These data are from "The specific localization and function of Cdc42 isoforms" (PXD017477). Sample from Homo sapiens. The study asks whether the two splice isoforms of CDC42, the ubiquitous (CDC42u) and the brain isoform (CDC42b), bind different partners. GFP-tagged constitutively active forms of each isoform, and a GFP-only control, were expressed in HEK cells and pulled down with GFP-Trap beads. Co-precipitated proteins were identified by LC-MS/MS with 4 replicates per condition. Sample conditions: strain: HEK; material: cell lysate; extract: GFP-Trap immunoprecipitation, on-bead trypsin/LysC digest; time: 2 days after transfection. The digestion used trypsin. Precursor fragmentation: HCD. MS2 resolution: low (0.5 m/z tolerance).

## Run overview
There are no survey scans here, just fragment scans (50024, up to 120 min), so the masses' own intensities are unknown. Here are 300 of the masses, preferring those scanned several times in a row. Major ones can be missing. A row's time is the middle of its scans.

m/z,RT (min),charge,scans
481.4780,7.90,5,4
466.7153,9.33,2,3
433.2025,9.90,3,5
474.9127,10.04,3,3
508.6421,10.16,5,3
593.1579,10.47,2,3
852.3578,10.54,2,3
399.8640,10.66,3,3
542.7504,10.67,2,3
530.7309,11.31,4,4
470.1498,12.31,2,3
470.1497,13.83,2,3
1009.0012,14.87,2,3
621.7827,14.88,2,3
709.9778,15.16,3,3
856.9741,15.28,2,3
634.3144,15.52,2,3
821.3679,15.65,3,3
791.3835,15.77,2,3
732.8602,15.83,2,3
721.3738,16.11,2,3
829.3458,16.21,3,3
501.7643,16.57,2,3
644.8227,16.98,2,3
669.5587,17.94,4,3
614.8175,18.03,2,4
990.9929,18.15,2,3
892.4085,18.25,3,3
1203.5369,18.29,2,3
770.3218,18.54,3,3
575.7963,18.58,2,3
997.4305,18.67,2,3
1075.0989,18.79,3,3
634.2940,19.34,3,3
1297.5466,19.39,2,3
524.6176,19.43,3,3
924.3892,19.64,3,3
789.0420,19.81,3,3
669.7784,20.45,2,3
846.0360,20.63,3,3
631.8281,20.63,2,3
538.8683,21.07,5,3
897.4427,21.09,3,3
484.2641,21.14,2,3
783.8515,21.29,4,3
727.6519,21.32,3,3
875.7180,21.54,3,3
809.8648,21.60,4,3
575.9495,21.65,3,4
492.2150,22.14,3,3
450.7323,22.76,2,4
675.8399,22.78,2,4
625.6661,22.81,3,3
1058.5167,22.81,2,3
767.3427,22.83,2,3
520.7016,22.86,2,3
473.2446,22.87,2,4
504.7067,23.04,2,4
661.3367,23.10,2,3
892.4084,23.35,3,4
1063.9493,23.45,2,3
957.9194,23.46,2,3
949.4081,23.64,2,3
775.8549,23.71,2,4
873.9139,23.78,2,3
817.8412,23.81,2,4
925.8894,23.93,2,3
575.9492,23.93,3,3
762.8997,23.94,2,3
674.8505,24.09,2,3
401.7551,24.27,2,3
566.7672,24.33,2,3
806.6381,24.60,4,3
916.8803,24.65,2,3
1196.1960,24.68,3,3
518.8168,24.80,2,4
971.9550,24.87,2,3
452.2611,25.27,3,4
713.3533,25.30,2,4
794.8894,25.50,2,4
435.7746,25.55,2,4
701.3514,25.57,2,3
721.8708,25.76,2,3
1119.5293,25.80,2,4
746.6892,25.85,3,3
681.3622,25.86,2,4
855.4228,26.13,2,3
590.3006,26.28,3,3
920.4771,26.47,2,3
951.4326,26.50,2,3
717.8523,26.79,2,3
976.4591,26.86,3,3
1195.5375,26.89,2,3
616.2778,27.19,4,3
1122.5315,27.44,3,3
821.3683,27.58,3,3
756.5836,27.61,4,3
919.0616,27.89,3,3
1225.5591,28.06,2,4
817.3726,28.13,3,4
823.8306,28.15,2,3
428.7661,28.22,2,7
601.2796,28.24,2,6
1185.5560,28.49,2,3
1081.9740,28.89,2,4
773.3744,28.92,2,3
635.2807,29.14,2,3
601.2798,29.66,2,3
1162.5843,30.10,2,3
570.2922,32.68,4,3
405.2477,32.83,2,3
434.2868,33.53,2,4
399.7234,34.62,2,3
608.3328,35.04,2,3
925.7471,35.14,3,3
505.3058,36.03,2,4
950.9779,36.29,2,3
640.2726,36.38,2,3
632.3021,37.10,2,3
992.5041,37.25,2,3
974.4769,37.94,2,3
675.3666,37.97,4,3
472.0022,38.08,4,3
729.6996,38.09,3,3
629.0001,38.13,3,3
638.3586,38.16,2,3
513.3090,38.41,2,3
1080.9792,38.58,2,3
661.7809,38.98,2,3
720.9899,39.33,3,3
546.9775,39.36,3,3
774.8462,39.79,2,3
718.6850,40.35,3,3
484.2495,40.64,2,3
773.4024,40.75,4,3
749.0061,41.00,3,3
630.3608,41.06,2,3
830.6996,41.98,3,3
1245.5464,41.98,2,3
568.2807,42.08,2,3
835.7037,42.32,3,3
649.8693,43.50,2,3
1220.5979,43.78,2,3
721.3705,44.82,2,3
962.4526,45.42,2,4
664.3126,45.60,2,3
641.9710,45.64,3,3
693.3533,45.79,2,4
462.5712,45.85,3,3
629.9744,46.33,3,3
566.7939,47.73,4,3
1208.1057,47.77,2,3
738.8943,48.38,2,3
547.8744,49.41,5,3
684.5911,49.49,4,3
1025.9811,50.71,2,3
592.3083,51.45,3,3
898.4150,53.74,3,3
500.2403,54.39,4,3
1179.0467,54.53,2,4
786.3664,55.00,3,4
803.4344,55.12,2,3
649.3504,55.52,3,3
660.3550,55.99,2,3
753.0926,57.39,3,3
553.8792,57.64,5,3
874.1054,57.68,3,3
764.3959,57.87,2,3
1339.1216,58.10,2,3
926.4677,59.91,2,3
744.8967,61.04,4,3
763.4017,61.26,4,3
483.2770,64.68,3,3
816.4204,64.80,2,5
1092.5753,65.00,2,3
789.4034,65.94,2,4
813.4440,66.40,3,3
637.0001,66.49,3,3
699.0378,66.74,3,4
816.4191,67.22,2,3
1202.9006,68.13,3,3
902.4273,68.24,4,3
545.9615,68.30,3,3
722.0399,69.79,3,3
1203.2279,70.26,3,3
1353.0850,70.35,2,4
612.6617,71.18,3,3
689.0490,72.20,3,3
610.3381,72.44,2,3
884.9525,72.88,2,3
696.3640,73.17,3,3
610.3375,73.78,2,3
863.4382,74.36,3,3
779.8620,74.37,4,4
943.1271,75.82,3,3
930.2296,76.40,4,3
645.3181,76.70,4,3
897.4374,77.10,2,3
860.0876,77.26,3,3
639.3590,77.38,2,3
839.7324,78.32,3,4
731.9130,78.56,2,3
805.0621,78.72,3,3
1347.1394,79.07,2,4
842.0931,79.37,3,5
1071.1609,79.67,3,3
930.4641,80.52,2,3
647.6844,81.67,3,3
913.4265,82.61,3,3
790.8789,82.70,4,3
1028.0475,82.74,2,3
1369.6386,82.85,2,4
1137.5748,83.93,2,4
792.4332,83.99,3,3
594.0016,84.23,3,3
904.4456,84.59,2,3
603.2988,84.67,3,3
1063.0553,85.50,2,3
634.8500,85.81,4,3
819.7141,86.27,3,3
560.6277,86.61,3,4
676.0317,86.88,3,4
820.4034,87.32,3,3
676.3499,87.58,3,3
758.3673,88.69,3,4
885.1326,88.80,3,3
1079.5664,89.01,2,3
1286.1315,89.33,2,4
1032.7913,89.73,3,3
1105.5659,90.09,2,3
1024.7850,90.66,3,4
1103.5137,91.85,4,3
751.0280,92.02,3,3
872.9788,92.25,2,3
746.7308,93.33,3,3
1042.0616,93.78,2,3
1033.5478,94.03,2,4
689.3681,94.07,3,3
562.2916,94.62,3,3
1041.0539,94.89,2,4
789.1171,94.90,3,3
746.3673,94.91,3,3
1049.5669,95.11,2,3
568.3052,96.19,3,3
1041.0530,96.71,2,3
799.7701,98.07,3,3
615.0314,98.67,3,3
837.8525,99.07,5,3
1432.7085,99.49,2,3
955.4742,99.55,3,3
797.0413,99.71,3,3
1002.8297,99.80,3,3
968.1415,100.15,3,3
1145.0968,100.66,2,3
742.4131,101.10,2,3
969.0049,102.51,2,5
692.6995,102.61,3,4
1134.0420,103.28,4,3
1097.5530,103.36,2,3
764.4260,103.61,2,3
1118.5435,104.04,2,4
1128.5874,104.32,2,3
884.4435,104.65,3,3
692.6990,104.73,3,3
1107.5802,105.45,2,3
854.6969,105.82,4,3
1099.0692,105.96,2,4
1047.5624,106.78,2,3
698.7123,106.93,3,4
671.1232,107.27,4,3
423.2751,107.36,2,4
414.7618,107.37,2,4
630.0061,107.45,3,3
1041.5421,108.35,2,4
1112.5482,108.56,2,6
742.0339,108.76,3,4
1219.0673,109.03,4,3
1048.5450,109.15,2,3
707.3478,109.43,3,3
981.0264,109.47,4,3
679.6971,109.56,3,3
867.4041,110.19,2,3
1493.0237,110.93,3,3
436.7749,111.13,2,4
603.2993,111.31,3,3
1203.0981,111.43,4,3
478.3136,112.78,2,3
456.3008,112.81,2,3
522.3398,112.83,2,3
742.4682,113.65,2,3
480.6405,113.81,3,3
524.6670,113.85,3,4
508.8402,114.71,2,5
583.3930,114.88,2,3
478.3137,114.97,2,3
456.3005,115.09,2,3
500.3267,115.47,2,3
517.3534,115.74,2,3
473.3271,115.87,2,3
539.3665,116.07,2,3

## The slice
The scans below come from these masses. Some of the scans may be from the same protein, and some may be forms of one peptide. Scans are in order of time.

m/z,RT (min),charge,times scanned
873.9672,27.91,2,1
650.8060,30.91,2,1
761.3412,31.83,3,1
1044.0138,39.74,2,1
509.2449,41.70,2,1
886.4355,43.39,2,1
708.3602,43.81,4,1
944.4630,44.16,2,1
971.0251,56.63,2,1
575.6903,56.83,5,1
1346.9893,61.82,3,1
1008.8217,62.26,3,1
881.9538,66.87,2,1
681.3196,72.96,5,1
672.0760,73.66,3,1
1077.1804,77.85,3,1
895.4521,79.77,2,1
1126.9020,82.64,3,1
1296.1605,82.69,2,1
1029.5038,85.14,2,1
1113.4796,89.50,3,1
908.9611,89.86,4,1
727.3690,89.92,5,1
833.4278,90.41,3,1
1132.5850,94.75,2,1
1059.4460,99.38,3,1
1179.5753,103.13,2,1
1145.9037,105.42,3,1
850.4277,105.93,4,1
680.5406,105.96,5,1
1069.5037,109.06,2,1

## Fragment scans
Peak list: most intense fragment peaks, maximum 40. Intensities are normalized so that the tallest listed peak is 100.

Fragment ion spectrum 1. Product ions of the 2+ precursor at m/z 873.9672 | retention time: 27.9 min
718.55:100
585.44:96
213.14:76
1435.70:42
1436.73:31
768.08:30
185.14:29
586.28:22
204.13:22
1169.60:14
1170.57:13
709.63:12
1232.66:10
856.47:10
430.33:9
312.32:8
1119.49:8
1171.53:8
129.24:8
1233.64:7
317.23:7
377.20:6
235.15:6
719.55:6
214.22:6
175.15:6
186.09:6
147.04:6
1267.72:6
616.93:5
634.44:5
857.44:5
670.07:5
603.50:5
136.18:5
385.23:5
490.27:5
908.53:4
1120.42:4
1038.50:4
ID: none found

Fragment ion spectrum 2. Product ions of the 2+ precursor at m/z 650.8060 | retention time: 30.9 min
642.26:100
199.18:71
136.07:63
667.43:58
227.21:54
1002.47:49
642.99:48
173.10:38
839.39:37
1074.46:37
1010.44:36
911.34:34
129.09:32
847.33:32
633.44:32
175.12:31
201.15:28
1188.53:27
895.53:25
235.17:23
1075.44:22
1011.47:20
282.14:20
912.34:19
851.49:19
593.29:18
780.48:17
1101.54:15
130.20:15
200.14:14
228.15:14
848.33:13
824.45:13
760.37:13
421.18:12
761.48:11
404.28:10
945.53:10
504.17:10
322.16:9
ID: ILYSQCGDVM[+15.9949]R, fairly confident, 90%
Protein: Myosin light polypeptide 6 (MYL6, P60660) (or a close relative)
Fragment ions:
175.12,y1
322.16,y2
421.18,y3
593.29,y5
824.45,y7
911.34,y8
1074.46,y9
227.21,b2
199.18,a2
136.07,Y immonium
912.34,y8 13C
1075.44,y9 13C

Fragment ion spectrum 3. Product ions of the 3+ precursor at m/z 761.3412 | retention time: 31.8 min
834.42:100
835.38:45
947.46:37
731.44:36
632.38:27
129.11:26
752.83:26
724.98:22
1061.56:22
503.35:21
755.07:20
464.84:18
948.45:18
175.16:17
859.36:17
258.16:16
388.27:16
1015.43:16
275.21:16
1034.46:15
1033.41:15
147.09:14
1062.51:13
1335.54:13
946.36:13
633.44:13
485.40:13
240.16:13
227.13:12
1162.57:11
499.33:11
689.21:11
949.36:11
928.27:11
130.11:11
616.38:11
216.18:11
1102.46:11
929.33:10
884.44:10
ID: KENEDENSSSTNLCVEDLQK, fairly confident, 90%
Protein: Lymphoid-specific helicase (HELLS, Q9NRZ9)
Fragment ions:
147.09,y1
275.21,y2
388.27,y3
503.35,y4
632.38,y5
731.44,y6
834.42,y7
947.46,y8
1061.56,y9
1162.57,y10
258.16,b2
859.36,b7
946.36,b8
1033.41,b9
1335.54,b12
724.98,b13++
129.11,y1-H2O
240.16,b2-H2O
1015.43,b9-H2O
1102.46,b10-H2O
616.38,b5 or y11-H2O++
633.44,y5 13C
835.38,y7 13C
948.45,y8 13C
1062.51,y9 13C

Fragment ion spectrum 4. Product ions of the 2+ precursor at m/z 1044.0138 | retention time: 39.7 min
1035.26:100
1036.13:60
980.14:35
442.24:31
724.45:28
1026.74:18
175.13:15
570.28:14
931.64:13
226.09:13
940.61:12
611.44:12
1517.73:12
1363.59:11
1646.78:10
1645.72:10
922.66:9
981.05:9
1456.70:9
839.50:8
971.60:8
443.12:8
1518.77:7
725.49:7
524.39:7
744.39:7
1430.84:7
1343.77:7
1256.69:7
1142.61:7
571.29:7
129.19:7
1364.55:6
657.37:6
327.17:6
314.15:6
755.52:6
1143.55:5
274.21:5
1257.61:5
ID: KPTDGASSSNCVTDISHLVR, fairly confident, 90%
Protein: Nuclear autoantigenic sperm protein (NASP, P49321)
Fragment ions:
175.13,y1
274.21,y2
524.39,y4
611.44,y5
724.45,y6
839.50,y7
940.61,y8
1142.61,y10
1256.69,y11
1343.77,y12
1430.84,y13
1517.73,y14
1645.72,y16
931.64,y18++
980.14,y19++
226.09,b2
327.17,b3
442.24,b4
570.28,b6
657.37,b7
744.39,b8
1363.59,b14
922.66,y18-H2O++ or y8-H2O
1035.26,precursor-H2O++
443.12,b4 13C
571.29,b6 13C
725.49,y6 13C
1143.55,y10 13C
1257.61,y11 13C
1364.55,b14 13C
1518.77,y14 13C
1646.78,y16 13C

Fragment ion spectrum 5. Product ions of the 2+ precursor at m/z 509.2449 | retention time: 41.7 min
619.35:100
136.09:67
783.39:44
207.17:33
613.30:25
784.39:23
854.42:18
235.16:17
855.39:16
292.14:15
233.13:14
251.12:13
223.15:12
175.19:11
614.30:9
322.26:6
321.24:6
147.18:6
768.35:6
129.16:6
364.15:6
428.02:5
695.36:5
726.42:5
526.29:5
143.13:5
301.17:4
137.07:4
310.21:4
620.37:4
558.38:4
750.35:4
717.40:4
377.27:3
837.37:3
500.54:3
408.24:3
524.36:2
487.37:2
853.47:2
ID: YAGLSTCFR, fairly confident, 90%
Protein: Serine--tRNA ligase, cytoplasmic (SARS1, P49591)
Fragment ions:
175.19,y1
322.26,y2
526.29,y4
613.30,y5
726.42,y6
783.39,y7
854.42,y8
235.16,b2
292.14,b3
408.24,y3-NH3
837.37,y8-NH3
207.17,a2
377.27,a4
614.30,y5 13C
784.39,y7 13C

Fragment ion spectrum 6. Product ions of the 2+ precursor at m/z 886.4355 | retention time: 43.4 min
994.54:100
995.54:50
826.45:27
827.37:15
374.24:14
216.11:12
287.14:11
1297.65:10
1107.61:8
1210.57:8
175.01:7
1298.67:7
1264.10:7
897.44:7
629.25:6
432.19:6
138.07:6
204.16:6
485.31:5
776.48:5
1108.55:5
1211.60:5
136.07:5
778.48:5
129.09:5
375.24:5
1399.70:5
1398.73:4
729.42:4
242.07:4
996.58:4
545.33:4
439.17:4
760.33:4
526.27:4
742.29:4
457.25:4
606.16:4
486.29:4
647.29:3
ID: SQASTSCLPAPPAESVAR, fairly confident, 90%
Protein: Amyloid beta precursor protein binding family B member 1 (APBB1, O00213)
Fragment ions:
175.01,y1
432.19,y4
729.42,y7
826.45,y8
897.44,y9
994.54,y10
1107.61,y11
1210.57,y12
1297.65,y13
1398.73,y14
216.11,b2
287.14,b3
374.24,b4
778.48,b8
1211.60,b13
457.25,b5-H2O
647.29,b7-H2O
760.33,b8-H2O
1399.70,a15
375.24,b4 13C
827.37,y8 13C
995.54,y10 13C
1108.55,y11 13C
1298.67,y13 13C

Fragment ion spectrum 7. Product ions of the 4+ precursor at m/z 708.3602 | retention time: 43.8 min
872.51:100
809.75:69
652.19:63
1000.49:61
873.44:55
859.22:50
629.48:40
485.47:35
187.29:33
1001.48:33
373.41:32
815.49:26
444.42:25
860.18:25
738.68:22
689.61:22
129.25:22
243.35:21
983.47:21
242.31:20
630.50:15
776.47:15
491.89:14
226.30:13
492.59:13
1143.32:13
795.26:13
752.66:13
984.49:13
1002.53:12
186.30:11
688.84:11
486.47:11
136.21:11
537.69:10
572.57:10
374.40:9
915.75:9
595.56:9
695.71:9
ID: AGIPKEEVKEAYMGNVLQGGEGQAPTR as its M+1 isotope, leaning, 75% / AGIPKEEVKEAYMGN(deam)VLQGGEGQAPTR, doubtful, 5%
Protein: Acetyl-CoA acetyltransferase, mitochondrial (ACAT1, P24752)
Fragment ions (top candidate):
373.41,y3
187.29,y3++
444.42,y4
572.57,y5
629.48,y6
815.49,y8
872.51,y9
1000.49,y10
129.25,b2
242.31,b3
752.66,b14++
809.75,b15++
859.22,b16++
915.75,b17++
136.21,Y immonium
374.40,y3 13C
630.50,y6 13C
873.44,y9 13C
1001.48,y10 13C

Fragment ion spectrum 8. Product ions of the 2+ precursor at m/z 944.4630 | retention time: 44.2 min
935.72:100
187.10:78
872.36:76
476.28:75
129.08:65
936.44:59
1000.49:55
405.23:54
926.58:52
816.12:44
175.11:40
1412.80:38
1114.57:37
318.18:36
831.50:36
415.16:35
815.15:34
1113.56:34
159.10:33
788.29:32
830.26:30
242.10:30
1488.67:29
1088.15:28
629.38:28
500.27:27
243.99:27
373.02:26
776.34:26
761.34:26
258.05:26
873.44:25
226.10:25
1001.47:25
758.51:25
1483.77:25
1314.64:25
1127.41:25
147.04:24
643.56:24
ID: QEVRQEVEEWVASGNK, fairly confident, 90%
Protein: Bifunctional methylenetetrahydrofolate dehydrogenase/cyclohydrolase, mitochondrial (MTHFD2, P13995)
Fragment ions:
147.04,y1
318.18,y3
405.23,y4
476.28,y5
761.34,y7
816.12,y14++
258.05,b2
1127.41,b9
1412.80,b11
1483.77,b12
129.08,y1-H2O
935.72,precursor-H2O++
936.44,precursor-NH3++
159.10,W immonium

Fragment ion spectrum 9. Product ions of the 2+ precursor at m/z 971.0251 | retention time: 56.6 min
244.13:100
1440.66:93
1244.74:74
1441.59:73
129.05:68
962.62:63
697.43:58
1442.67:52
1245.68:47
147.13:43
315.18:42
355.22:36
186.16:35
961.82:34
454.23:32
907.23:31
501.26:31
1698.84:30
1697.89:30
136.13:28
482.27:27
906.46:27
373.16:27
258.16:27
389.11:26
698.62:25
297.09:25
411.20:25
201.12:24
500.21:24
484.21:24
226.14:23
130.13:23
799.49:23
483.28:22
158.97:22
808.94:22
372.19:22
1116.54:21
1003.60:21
ID: EIRDLYVNIQPVQEPK, confident, 99%
Protein: RNA 3'-terminal phosphate cyclase (RTCA, O00442)
Fragment ions:
147.13,y1
244.13,y2
373.16,y3
501.26,y4
697.43,y6
906.46,y15++
1003.60,b8
1116.54,b9
1244.74,b10
1440.66,b12
1697.89,b14
129.05,y1-H2O
226.14,y2-H2O
355.22,y3-H2O
484.21,y4-NH3
961.82,precursor-H2O++
136.13,Y immonium
698.62,y6 13C
1245.68,b10 13C
1441.59,b12 13C

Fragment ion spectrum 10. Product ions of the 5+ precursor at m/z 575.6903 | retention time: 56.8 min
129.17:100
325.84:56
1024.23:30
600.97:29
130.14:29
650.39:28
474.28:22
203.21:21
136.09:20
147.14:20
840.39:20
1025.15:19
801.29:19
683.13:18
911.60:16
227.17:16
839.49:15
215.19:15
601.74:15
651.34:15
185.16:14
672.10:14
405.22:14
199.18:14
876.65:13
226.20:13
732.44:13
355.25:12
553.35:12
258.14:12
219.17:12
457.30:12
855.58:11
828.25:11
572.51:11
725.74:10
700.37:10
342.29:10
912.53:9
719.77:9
ID: KMVDPEKPQLGMIDRWYHPGCFVK, fairly confident, 90%
Protein: Poly [ADP-ribose] polymerase 1 (PARP1, P09874)
Fragment ions:
147.14,y1
553.35,y5
650.39,y6
325.84,y6++
911.60,y15++
1024.23,y17++
801.29,y20+++
474.28,b4
700.37,b6
129.17,y1-H2O
457.30,b4-NH3
828.25,b21+++ or b7
572.51,precursor-H2O^5
136.09,Y immonium
651.34,y6 13C

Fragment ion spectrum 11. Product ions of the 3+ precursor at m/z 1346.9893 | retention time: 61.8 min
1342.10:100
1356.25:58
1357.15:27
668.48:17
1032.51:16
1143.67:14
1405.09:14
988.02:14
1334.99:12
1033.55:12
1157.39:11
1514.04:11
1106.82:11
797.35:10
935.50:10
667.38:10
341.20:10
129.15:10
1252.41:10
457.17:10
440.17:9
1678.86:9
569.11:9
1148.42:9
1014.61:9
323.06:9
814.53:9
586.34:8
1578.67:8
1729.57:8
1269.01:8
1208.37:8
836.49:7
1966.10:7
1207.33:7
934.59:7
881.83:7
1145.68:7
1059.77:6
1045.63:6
ID: QGTAVEVEAESLDPTVKPVDVGGDEPEEKVVTSENEAGK, tentative, 60%
Protein: Nuclear autoantigenic sperm protein (NASP, P49321), if the peptide is right
Fragment ions:
934.59,y9
1207.33,y23++
457.17,b5
586.34,b6
814.53,b8
1014.61,b10
129.15,y1-H2O
341.20,b4-NH3
440.17,b5-NH3
667.38,b7-H2O
668.48,b7-NH3
797.35,b8-NH3

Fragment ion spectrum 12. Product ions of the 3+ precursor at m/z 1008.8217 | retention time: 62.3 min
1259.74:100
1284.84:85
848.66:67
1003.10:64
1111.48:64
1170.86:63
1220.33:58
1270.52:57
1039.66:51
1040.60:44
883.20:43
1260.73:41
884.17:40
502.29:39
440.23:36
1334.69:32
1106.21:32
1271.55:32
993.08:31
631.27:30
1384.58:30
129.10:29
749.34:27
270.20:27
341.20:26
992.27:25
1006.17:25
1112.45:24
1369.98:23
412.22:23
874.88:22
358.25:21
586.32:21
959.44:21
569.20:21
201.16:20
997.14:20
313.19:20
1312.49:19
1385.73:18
ID: QGTAVEVEAESLDPTVKPVDVGGDEPEEK, confident, 99%
Protein: Nuclear autoantigenic sperm protein (NASP, P49321)
Fragment ions:
502.29,y4
631.27,y5
959.44,y9
1270.52,y12
749.34,y14++
848.66,y16++
1006.17,y19++
1106.21,y21++
1170.86,y22++
1220.33,y23++
1284.84,y24++
1369.98,y26++
358.25,b4
586.32,b6
1111.48,b22++
129.10,y1-H2O
997.14,y19-H2O++
270.20,b3-NH3
341.20,b4-NH3
440.23,b5-NH3
569.20,b6-NH3
1312.49,b13-NH3
1003.10,precursor-H2O+++
1271.55,y12 13C

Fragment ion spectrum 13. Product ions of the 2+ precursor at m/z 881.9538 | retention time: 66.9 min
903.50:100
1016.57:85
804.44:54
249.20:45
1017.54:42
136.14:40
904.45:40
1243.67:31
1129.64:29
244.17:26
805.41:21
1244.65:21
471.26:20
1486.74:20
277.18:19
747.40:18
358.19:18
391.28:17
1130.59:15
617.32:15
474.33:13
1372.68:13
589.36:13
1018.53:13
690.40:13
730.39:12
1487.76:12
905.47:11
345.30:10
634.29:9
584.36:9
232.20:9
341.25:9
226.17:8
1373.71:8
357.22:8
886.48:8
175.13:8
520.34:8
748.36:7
ID: YINENLIVNTDELGR, confident, 99%
Protein: T-complex protein 1 subunit alpha (TCP1, P17987)
Fragment ions:
175.13,y1
232.20,y2
345.30,y3
474.33,y4
589.36,y5
690.40,y6
804.44,y7
903.50,y8
1016.57,y9
1129.64,y10
1243.67,y11
1372.68,y12
1486.74,y13
277.18,b2
391.28,b3
520.34,b4
634.29,b5
747.40,b6
886.48,y8-NH3
617.32,b5-NH3
730.39,b6-NH3
249.20,a2
748.36,b6 13C
805.41,y7 13C
904.45,y8 13C
1017.54,y9 13C
1130.59,y10 13C
1244.65,y11 13C
1373.71,y12 13C
1487.76,y13 13C

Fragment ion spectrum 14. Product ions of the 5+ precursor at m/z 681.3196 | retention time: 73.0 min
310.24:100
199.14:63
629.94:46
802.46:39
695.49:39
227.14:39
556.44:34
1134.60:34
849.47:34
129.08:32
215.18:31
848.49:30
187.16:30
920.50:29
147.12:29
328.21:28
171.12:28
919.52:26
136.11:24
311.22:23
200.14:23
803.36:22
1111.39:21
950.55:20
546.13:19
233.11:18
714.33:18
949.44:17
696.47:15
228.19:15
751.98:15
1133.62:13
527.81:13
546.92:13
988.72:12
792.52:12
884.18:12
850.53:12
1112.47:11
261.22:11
ID: TPELNLDQFHDKTPYTIMFGPDKCGEDYK, fairly confident, 90%
Protein: Calnexin (CANX, P27824)
Fragment ions:
147.12,y1
310.24,y2
714.33,y6
527.81,y9++
1111.39,y10
556.44,y10++
629.94,y11++
695.49,y12++
751.98,y13++
802.46,y14++
884.18,y15++
199.14,b2
328.21,b3
129.08,y1-H2O
171.12,a2
136.11,Y immonium
1112.47,y10 13C

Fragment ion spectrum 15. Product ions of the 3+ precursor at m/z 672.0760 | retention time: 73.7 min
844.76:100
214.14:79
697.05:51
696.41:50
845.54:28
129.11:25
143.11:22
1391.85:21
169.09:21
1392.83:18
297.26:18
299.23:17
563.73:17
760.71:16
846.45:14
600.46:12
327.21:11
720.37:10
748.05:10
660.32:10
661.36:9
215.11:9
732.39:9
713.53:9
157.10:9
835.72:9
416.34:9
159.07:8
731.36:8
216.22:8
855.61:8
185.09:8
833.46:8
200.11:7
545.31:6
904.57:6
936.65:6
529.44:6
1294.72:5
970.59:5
ID: AAALPAKPPNLDAALALLRK, confident, 99%
Protein: Protein FAM89A (FAM89A, Q96GI7)
Fragment ions:
416.34,y3
529.44,y4
600.46,y5
713.53,y6
855.61,y8
970.59,y9
1294.72,y12
1391.85,y13
696.41,y13++
760.71,y14++
844.76,y16++
563.73,y16+++
936.65,y18++
143.11,b2
214.14,b3
327.21,b4
720.37,b8
129.11,y1-H2O
835.72,y16-H2O++
299.23,a4
1392.83,y13 13C

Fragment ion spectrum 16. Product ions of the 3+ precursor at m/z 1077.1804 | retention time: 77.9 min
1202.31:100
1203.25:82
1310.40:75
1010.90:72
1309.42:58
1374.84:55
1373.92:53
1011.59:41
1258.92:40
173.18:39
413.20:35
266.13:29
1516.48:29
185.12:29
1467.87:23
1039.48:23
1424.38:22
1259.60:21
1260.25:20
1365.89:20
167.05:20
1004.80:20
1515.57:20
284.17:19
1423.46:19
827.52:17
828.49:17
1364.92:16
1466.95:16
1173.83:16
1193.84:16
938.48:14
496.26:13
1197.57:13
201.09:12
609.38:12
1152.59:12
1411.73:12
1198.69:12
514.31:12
ID: no peptide assigned

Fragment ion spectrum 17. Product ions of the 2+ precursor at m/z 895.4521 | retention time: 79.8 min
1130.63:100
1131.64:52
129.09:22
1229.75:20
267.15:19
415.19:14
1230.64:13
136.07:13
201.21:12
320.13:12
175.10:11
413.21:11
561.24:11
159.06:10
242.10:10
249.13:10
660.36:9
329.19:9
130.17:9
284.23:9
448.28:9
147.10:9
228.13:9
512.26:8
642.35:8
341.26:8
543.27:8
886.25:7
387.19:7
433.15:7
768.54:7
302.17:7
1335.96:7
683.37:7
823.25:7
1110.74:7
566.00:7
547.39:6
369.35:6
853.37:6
ID: ECSLQVPEDELVSTLK, fairly confident, 90%
Protein: Ubiquitin-like protein 4A (UBL4A, P11441)
Fragment ions:
147.10,y1
448.28,y4
547.39,y5
1130.63,y10
566.00,y10++
1229.75,y11
320.13,b3
433.15,b4
561.24,b5
129.09,y1-H2O
302.17,b3-H2O
415.19,b4-H2O
543.27,b5-H2O
642.35,b6-H2O
660.36,b6 or y6
1131.64,y10 13C
1230.64,y11 13C

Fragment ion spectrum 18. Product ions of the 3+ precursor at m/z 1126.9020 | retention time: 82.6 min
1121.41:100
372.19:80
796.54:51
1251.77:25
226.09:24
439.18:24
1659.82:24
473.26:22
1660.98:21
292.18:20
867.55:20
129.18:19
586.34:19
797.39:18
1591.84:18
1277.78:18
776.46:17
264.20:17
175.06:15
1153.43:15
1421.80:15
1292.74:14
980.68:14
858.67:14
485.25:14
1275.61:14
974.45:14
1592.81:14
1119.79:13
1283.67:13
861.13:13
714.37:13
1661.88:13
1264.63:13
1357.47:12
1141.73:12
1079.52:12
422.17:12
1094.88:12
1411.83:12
ID: QYFVQWCADRNFTKPQDGDVIAPLITPQK, fairly confident, 90%
Protein: Deoxynucleoside triphosphate triphosphohydrolase SAMHD1 (SAMHD1, Q9Y3Z3)
Fragment ions:
372.19,y3
473.26,y4
586.34,y5
796.54,y7
867.55,y8
980.68,y9
1251.77,y12
1591.84,y15
1119.79,y20++
1264.63,y23++
1357.47,y24++
292.18,b2
439.18,b3
1659.82,b13
422.17,b3-NH3
1141.73,b19-H2O++
264.20,a2
129.18,y1-H2O or y2-H2O++
797.39,y7 13C
1592.81,y15 13C
1660.98,b13 13C

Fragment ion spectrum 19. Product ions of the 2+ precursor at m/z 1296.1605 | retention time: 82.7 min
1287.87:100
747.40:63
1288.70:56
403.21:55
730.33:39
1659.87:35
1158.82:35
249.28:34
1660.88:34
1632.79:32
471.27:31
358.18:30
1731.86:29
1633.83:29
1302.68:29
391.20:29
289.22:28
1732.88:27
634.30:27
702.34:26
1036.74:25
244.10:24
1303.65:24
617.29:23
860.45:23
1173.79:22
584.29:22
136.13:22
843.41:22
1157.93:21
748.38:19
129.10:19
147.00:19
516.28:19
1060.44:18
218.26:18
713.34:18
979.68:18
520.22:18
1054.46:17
Against scan 13, this peptide measures about 828.41 Da heavier. The peaks in common include scan 13's b3, b4, b5 and b6. Moved by the same mass: scan 13's y2 to 1060.44 (y10 here), y3 to 1173.79 (y11 here), y4 to 1302.68 (y12 here), y7 to 1632.79 (y15 here), y8 to 1731.86 (y16 here).
ID: YINENLIVNTDELGRDCLINAAK, fairly confident, 90%
Protein: T-complex protein 1 subunit alpha (TCP1, P17987)
Fragment ions:
147.00,y1
218.26,y2
289.22,y3
403.21,y4
516.28,y5
1060.44,y10
1173.79,y11
1302.68,y12
1632.79,y15
1731.86,y16
979.68,y18++
1036.74,y19++
391.20,b3
520.22,b4
634.30,b5
747.40,b6
860.45,b7
129.10,y1-H2O
617.29,b5-NH3
730.33,b6-NH3
843.41,b7-NH3
249.28,a2
748.38,b6 13C
1303.65,y12 13C
1633.83,y15 13C
1732.88,y16 13C

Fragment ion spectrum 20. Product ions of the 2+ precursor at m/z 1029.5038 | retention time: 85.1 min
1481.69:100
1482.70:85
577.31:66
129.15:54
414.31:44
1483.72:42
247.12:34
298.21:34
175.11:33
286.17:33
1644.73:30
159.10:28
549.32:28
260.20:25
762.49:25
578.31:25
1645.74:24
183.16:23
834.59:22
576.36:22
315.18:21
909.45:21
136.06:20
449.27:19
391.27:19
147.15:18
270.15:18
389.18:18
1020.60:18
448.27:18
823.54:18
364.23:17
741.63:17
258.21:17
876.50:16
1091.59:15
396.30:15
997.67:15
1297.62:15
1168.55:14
ID: KWVYPSEQMFWNAMLK, confident, 99%
Protein: Holocytochrome c-type synthase (HCCS, P53701)
Fragment ions:
147.15,y1
260.20,y2
391.27,y3
576.36,y5
762.49,y6
909.45,y7
1168.55,y9
1297.62,y10
1481.69,y12
741.63,y12++
1644.73,y13
315.18,b2
414.31,b3
577.31,b4
834.59,b13++
129.15,y1-H2O
298.21,b2-NH3
396.30,b3-H2O
549.32,a4
1020.60,precursor-H2O++
136.06,Y immonium
159.10,W immonium
578.31,b4 13C
1645.74,y13 13C

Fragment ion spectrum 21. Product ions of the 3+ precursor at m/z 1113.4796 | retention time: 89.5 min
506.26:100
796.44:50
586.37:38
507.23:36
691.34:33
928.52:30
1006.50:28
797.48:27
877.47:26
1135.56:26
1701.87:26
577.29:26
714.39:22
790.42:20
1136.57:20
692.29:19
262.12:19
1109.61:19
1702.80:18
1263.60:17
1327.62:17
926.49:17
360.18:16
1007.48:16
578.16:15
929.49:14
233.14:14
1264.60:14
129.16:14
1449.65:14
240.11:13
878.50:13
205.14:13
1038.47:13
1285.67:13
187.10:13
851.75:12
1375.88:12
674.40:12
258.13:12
ID: MTSAFIDHFGFNDEEFGEQEESVNAPFDK as its M+1 isotope, leaning, 75% / MTSAFIDHFGFN(deam)DEEFGEQEESVNAPFDK, doubtful, 10%
Protein: Serine/threonine-protein phosphatase 6 regulatory subunit 1 (PPP6R1, Q9UPN7)
Fragment ions (top candidate):
262.12,y2
506.26,y4
577.29,y5
691.34,y6
790.42,y7
877.47,y8
1006.50,y9
1135.56,y10
1263.60,y11
1449.65,y13
233.14,b2
129.16,y1-H2O
674.40,y6-NH3
205.14,a2 or y3++
507.23,y4 13C
878.50,y8 13C
1007.48,y9 13C
1136.57,y10 13C
1264.60,y11 13C

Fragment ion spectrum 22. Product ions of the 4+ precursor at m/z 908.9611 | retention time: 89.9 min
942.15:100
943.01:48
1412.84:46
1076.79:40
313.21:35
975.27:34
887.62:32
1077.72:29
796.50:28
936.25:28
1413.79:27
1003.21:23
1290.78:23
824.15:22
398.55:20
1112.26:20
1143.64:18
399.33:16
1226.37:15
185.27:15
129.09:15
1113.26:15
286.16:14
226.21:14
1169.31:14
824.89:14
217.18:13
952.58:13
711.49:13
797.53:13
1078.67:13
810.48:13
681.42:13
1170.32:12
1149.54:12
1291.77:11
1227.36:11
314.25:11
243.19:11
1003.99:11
ID: LAQIEGVVPFGANNAFTMPLHMTFWGKEENRK, fairly confident, 90%
Protein: Helicase-like transcription factor (HLTF, Q14527)
Fragment ions:
952.58,y15++
1003.21,y16++
1076.79,y17++
1112.26,y18++
1169.31,y19++
1226.37,y20++
942.15,y24+++
975.27,y25+++
185.27,b2
313.21,b3
711.49,b7
810.48,b8
129.09,y1-H2O
286.16,y2-NH3

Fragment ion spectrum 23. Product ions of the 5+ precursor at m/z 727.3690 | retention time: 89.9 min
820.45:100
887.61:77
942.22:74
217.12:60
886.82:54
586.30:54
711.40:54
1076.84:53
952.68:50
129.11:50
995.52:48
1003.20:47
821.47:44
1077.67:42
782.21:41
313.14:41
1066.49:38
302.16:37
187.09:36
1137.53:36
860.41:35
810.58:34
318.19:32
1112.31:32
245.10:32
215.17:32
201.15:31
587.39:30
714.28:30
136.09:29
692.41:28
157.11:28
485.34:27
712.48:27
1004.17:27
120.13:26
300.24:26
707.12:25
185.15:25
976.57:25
The same neutral mass as scan 22, in a different charge state and at about the same time. Shared peaks include scan 22's b2, b3, b7, b8, y15++, y16++, y17++ and y18++.
ID: LAQIEGVVPFGANNAFTMPLHMTFWGKEENRK, fairly confident, 90%
Protein: Helicase-like transcription factor (HLTF, Q14527)
Fragment ions:
860.41,y7
952.68,y15++
1003.20,y16++
1076.84,y17++
1112.31,y18++
185.15,b2
313.14,b3
711.40,b7
810.58,b8
129.11,y1-H2O
157.11,a2 or b3++
120.13,F immonium
712.48,b7 13C

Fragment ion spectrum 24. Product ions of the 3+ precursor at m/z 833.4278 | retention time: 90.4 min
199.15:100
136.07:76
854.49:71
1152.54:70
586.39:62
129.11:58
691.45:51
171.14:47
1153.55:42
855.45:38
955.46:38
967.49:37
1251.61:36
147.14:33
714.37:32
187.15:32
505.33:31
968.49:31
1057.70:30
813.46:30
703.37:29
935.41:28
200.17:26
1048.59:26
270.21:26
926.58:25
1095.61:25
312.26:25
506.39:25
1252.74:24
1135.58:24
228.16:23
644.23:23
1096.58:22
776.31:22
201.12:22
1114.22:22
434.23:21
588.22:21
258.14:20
ID: VVLPCSVQEYQVGQLYSVAEASK as its M+1 isotope, fairly confident, 90%
Protein: Phosphatidylinositol transfer protein beta isoform (PITPNB, P48739)
Fragment ions:
147.14,y1
434.23,y4
505.33,y5
691.45,y7
854.49,y8
967.49,y9
1095.61,y10
1152.54,y11
1251.61,y12
199.15,b2
312.26,b3
955.46,b9
129.11,y1-H2O
1135.58,y11-NH3
813.46,b15-H2O++
171.14,a2
136.07,Y immonium
855.45,y8 13C
1153.55,y11 13C
1252.74,y12 13C

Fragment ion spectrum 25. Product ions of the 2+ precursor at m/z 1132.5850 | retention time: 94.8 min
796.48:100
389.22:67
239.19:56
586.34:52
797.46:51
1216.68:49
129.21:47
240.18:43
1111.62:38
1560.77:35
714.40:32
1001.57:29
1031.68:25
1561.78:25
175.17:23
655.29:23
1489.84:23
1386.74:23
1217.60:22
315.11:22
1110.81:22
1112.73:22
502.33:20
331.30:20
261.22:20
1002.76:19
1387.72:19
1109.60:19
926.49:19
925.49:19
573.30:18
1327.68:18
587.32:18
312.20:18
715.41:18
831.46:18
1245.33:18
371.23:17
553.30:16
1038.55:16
ID: TTPYQIACGISQGLADNTVIAK, fairly confident, 90%
Protein: Threonine--tRNA ligase 1, cytoplasmic (TARS1, P26639)
Fragment ions:
331.30,y3
831.46,y8
1001.57,y10
1216.68,y12
1386.74,y14
1489.84,y15
1560.77,y16
1031.68,y20++
129.21,y1-H2O
926.49,y9-H2O
573.30,b5-H2O
175.17,a2
1002.76,y10 13C
1217.60,y12 13C
1387.72,y14 13C
1561.78,y16 13C

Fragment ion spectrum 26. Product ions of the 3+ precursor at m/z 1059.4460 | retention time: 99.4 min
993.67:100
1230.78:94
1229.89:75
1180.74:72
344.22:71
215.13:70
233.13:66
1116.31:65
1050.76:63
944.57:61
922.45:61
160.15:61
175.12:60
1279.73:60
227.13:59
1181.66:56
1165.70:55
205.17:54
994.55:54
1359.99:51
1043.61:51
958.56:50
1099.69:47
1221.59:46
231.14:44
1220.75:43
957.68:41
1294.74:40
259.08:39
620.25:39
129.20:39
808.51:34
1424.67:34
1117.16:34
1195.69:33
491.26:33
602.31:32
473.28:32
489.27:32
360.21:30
ID: MTEEEVEMLVAGHEDS[+79.9663]NGCINYEELVR, leaning, 80%
Protein: a variant or close relative of Myosin light polypeptide 6 (MYL6, P60660), if the peptide is right
Fragment ions:
175.12,y1
808.51,y6
922.45,y7
1195.69,y10
957.68,y16++
993.67,y17++
1099.69,y19++
1229.89,y21++
233.13,b2
491.26,b4
620.25,b5
944.57,y17-H3PO4++
1180.74,y21-H3PO4++
1294.74,y23-H3PO4++
215.13,b2-H2O
205.17,a2

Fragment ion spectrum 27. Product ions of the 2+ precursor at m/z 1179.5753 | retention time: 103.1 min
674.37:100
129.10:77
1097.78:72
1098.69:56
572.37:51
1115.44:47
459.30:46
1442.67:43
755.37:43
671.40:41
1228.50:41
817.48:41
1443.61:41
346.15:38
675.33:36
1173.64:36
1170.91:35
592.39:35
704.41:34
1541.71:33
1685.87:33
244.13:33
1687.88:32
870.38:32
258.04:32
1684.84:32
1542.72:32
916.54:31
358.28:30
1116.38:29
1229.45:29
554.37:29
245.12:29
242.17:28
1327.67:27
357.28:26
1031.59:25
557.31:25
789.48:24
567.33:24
ID: LKAEDFIVDVINMDYGMQEK, confident, 99%
Protein: Deoxynucleoside triphosphate triphosphohydrolase SAMHD1 (SAMHD1, Q9Y3Z3)
Fragment ions:
592.39,y5
755.37,y6
870.38,y7
1115.44,y9
1228.50,y10
1327.67,y11
1442.67,y12
1541.71,y13
242.17,b2
557.31,b5
704.41,b6
817.48,b7
916.54,b8
1031.59,b9
129.10,y1-H2O
789.48,a7
1170.91,precursor-H2O++
1116.38,y9 13C
1229.45,y10 13C
1443.61,y12 13C
1542.72,y13 13C

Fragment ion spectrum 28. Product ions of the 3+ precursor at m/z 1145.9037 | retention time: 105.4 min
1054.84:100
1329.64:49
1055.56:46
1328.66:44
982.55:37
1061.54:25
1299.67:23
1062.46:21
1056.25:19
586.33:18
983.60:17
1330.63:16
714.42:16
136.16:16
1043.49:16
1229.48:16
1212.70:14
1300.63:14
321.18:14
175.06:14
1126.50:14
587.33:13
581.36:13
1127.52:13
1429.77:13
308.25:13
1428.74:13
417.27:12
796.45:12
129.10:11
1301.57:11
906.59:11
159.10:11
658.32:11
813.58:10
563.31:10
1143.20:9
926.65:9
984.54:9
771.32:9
ID: IHCNITESYPAVPPIWSVESDDPNLAAVLER, fairly confident, 90%
Protein: Ubiquitin-conjugating enzyme E2 Q1 (UBE2Q1, Q7Z7E8)
Fragment ions:
175.06,y1
417.27,y3
658.32,y6
771.32,y7
982.55,y9
1212.70,y11
1299.67,y12
1428.74,y13
1054.84,y19++
581.36,b5
1061.54,b9
1229.48,b11
1328.66,b12
563.31,b5-H2O
1043.49,b9-H2O
136.16,Y immonium
159.10,W immonium
983.60,y9 13C
1062.46,b9 13C
1300.63,y12 13C
1429.77,y13 13C

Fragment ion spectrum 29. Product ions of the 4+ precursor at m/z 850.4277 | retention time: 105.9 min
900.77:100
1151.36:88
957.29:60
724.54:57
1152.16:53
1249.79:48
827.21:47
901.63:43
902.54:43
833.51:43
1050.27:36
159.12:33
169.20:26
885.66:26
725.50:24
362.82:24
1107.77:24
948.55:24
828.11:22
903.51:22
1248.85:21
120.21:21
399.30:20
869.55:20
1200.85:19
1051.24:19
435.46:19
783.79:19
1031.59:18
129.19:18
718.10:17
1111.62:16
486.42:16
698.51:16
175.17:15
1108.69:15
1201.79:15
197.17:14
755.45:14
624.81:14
ID: LNKDNLGFPVSDWLFSMWHYSHPPLLER, confident, 99%
Protein: CAAX prenyl protease 1 homolog (ZMPSTE24, O75844)
Fragment ions:
175.17,y1
724.54,y6
362.82,y6++
948.55,y8
1111.62,y9
1248.85,y10
624.81,y10++
718.10,y11++
783.79,y12++
827.21,y13++
900.77,y14++
957.29,y15++
1050.27,y16++
1107.77,y17++
1151.36,y18++
1200.85,y19++
833.51,y20+++
698.51,b6
755.45,b7
399.30,y3-H2O
885.66,b8-NH3
120.21,F immonium
159.12,W immonium
725.50,y6 13C

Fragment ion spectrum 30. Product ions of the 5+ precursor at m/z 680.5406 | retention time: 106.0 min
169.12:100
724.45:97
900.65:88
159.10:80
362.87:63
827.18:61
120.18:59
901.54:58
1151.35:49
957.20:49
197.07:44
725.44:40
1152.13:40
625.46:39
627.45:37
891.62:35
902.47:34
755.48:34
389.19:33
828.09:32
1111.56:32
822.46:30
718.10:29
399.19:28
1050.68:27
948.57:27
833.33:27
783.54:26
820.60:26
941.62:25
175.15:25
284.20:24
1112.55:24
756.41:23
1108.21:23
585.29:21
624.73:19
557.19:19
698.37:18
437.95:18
Same neutral mass as scan 29, at another charge and at about the same time. Recurring here: that scan's y9, y10++, y11++, y12++, y14++, y15++, y18++ and y20+++.
ID: LNKDNLGFPVSDWLFSMWHYSHPPLLER, confident, 99%
Protein: CAAX prenyl protease 1 homolog (ZMPSTE24, O75844)
Fragment ions:
175.15,y1
627.45,y5
724.45,y6
362.87,y6++
948.57,y8
1111.56,y9
624.73,y10++
718.10,y11++
783.54,y12++
900.65,y14++
957.20,y15++
1151.35,y18++
833.33,y20+++
585.29,b5
698.37,b6
755.48,b7
399.19,y3-H2O
284.20,b5-H2O++
120.18,F immonium
159.10,W immonium
725.44,y6 13C
1112.55,y9 13C

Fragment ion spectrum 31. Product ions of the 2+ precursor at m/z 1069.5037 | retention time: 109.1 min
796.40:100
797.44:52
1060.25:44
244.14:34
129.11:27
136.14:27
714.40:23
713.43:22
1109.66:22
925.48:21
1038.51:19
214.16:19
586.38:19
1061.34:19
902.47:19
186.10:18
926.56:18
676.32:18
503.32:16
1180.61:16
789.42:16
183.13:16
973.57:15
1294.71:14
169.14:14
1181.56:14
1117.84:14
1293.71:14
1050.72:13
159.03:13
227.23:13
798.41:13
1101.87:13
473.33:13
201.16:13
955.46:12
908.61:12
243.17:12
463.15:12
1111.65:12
ID: unassigned

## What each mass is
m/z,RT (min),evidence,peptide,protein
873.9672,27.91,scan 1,not assigned,-
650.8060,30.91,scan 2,ILYSQCGDVM[+15.9949]R,MYL6 (or a close relative)
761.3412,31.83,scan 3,KENEDENSSSTNLCVEDLQK,HELLS
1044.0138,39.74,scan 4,KPTDGASSSNCVTDISHLVR,NASP
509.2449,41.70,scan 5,YAGLSTCFR,SARS1
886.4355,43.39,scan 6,SQASTSCLPAPPAESVAR,APBB1
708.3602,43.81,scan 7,AGIPKEEVKEAYMGNVLQGGEGQAPTR as its M+1 isotope (uncertain),ACAT1
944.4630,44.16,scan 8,QEVRQEVEEWVASGNK,MTHFD2
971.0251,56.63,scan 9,EIRDLYVNIQPVQEPK,RTCA
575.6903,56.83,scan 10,KMVDPEKPQLGMIDRWYHPGCFVK,PARP1
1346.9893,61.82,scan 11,QGTAVEVEAESLDPTVKPVDVGGDEPEEKVVTSENEAGK (uncertain),"NASP, if the peptide is right"
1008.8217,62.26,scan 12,QGTAVEVEAESLDPTVKPVDVGGDEPEEK,NASP
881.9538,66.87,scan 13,YINENLIVNTDELGR,TCP1
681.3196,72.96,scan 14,TPELNLDQFHDKTPYTIMFGPDKCGEDYK,CANX
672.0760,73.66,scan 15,AAALPAKPPNLDAALALLRK,FAM89A
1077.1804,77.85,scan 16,not assigned,-
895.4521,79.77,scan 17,ECSLQVPEDELVSTLK,UBL4A
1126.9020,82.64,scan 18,QYFVQWCADRNFTKPQDGDVIAPLITPQK,SAMHD1
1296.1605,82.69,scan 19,YINENLIVNTDELGRDCLINAAK,TCP1
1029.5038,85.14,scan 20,KWVYPSEQMFWNAMLK,HCCS
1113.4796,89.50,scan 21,MTSAFIDHFGFNDEEFGEQEESVNAPFDK as its M+1 isotope (modification uncertain),PPP6R1
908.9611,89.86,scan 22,LAQIEGVVPFGANNAFTMPLHMTFWGKEENRK,HLTF
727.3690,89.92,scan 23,LAQIEGVVPFGANNAFTMPLHMTFWGKEENRK,HLTF
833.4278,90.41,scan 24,VVLPCSVQEYQVGQLYSVAEASK as its M+1 isotope,PITPNB
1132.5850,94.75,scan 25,TTPYQIACGISQGLADNTVIAK,TARS1
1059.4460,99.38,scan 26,MTEEEVEMLVAGHEDS[+79.9663]NGCINYEELVR (uncertain),"a variant or close relative of MYL6, if the peptide is right"
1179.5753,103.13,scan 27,LKAEDFIVDVINMDYGMQEK,SAMHD1
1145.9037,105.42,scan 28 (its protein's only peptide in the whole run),IHCNITESYPAVPPIWSVESDDPNLAAVLER,UBE2Q1 (rests on one peptide)
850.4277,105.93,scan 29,LNKDNLGFPVSDWLFSMWHYSHPPLLER,ZMPSTE24
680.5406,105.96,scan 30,LNKDNLGFPVSDWLFSMWHYSHPPLLER,ZMPSTE24
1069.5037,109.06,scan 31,not assigned,-

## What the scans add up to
- Scans 4 and 12: 2 peptides of Nuclear autoantigenic sperm protein (NASP, P49321). These scans cover residues 289-317 and 698-717 of its 788 residues. Scan 11 may belong here too.
- Scans 13 and 19: 2 peptides of T-complex protein 1 subunit alpha (TCP1, P17987). These scans cover residues 131-153 of its 556 residues.
- Scans 18 and 27: 2 peptides of Deoxynucleoside triphosphate triphosphohydrolase SAMHD1 (SAMHD1, Q9Y3Z3). These scans cover residues 493-512 and 567-595 of its 626 residues.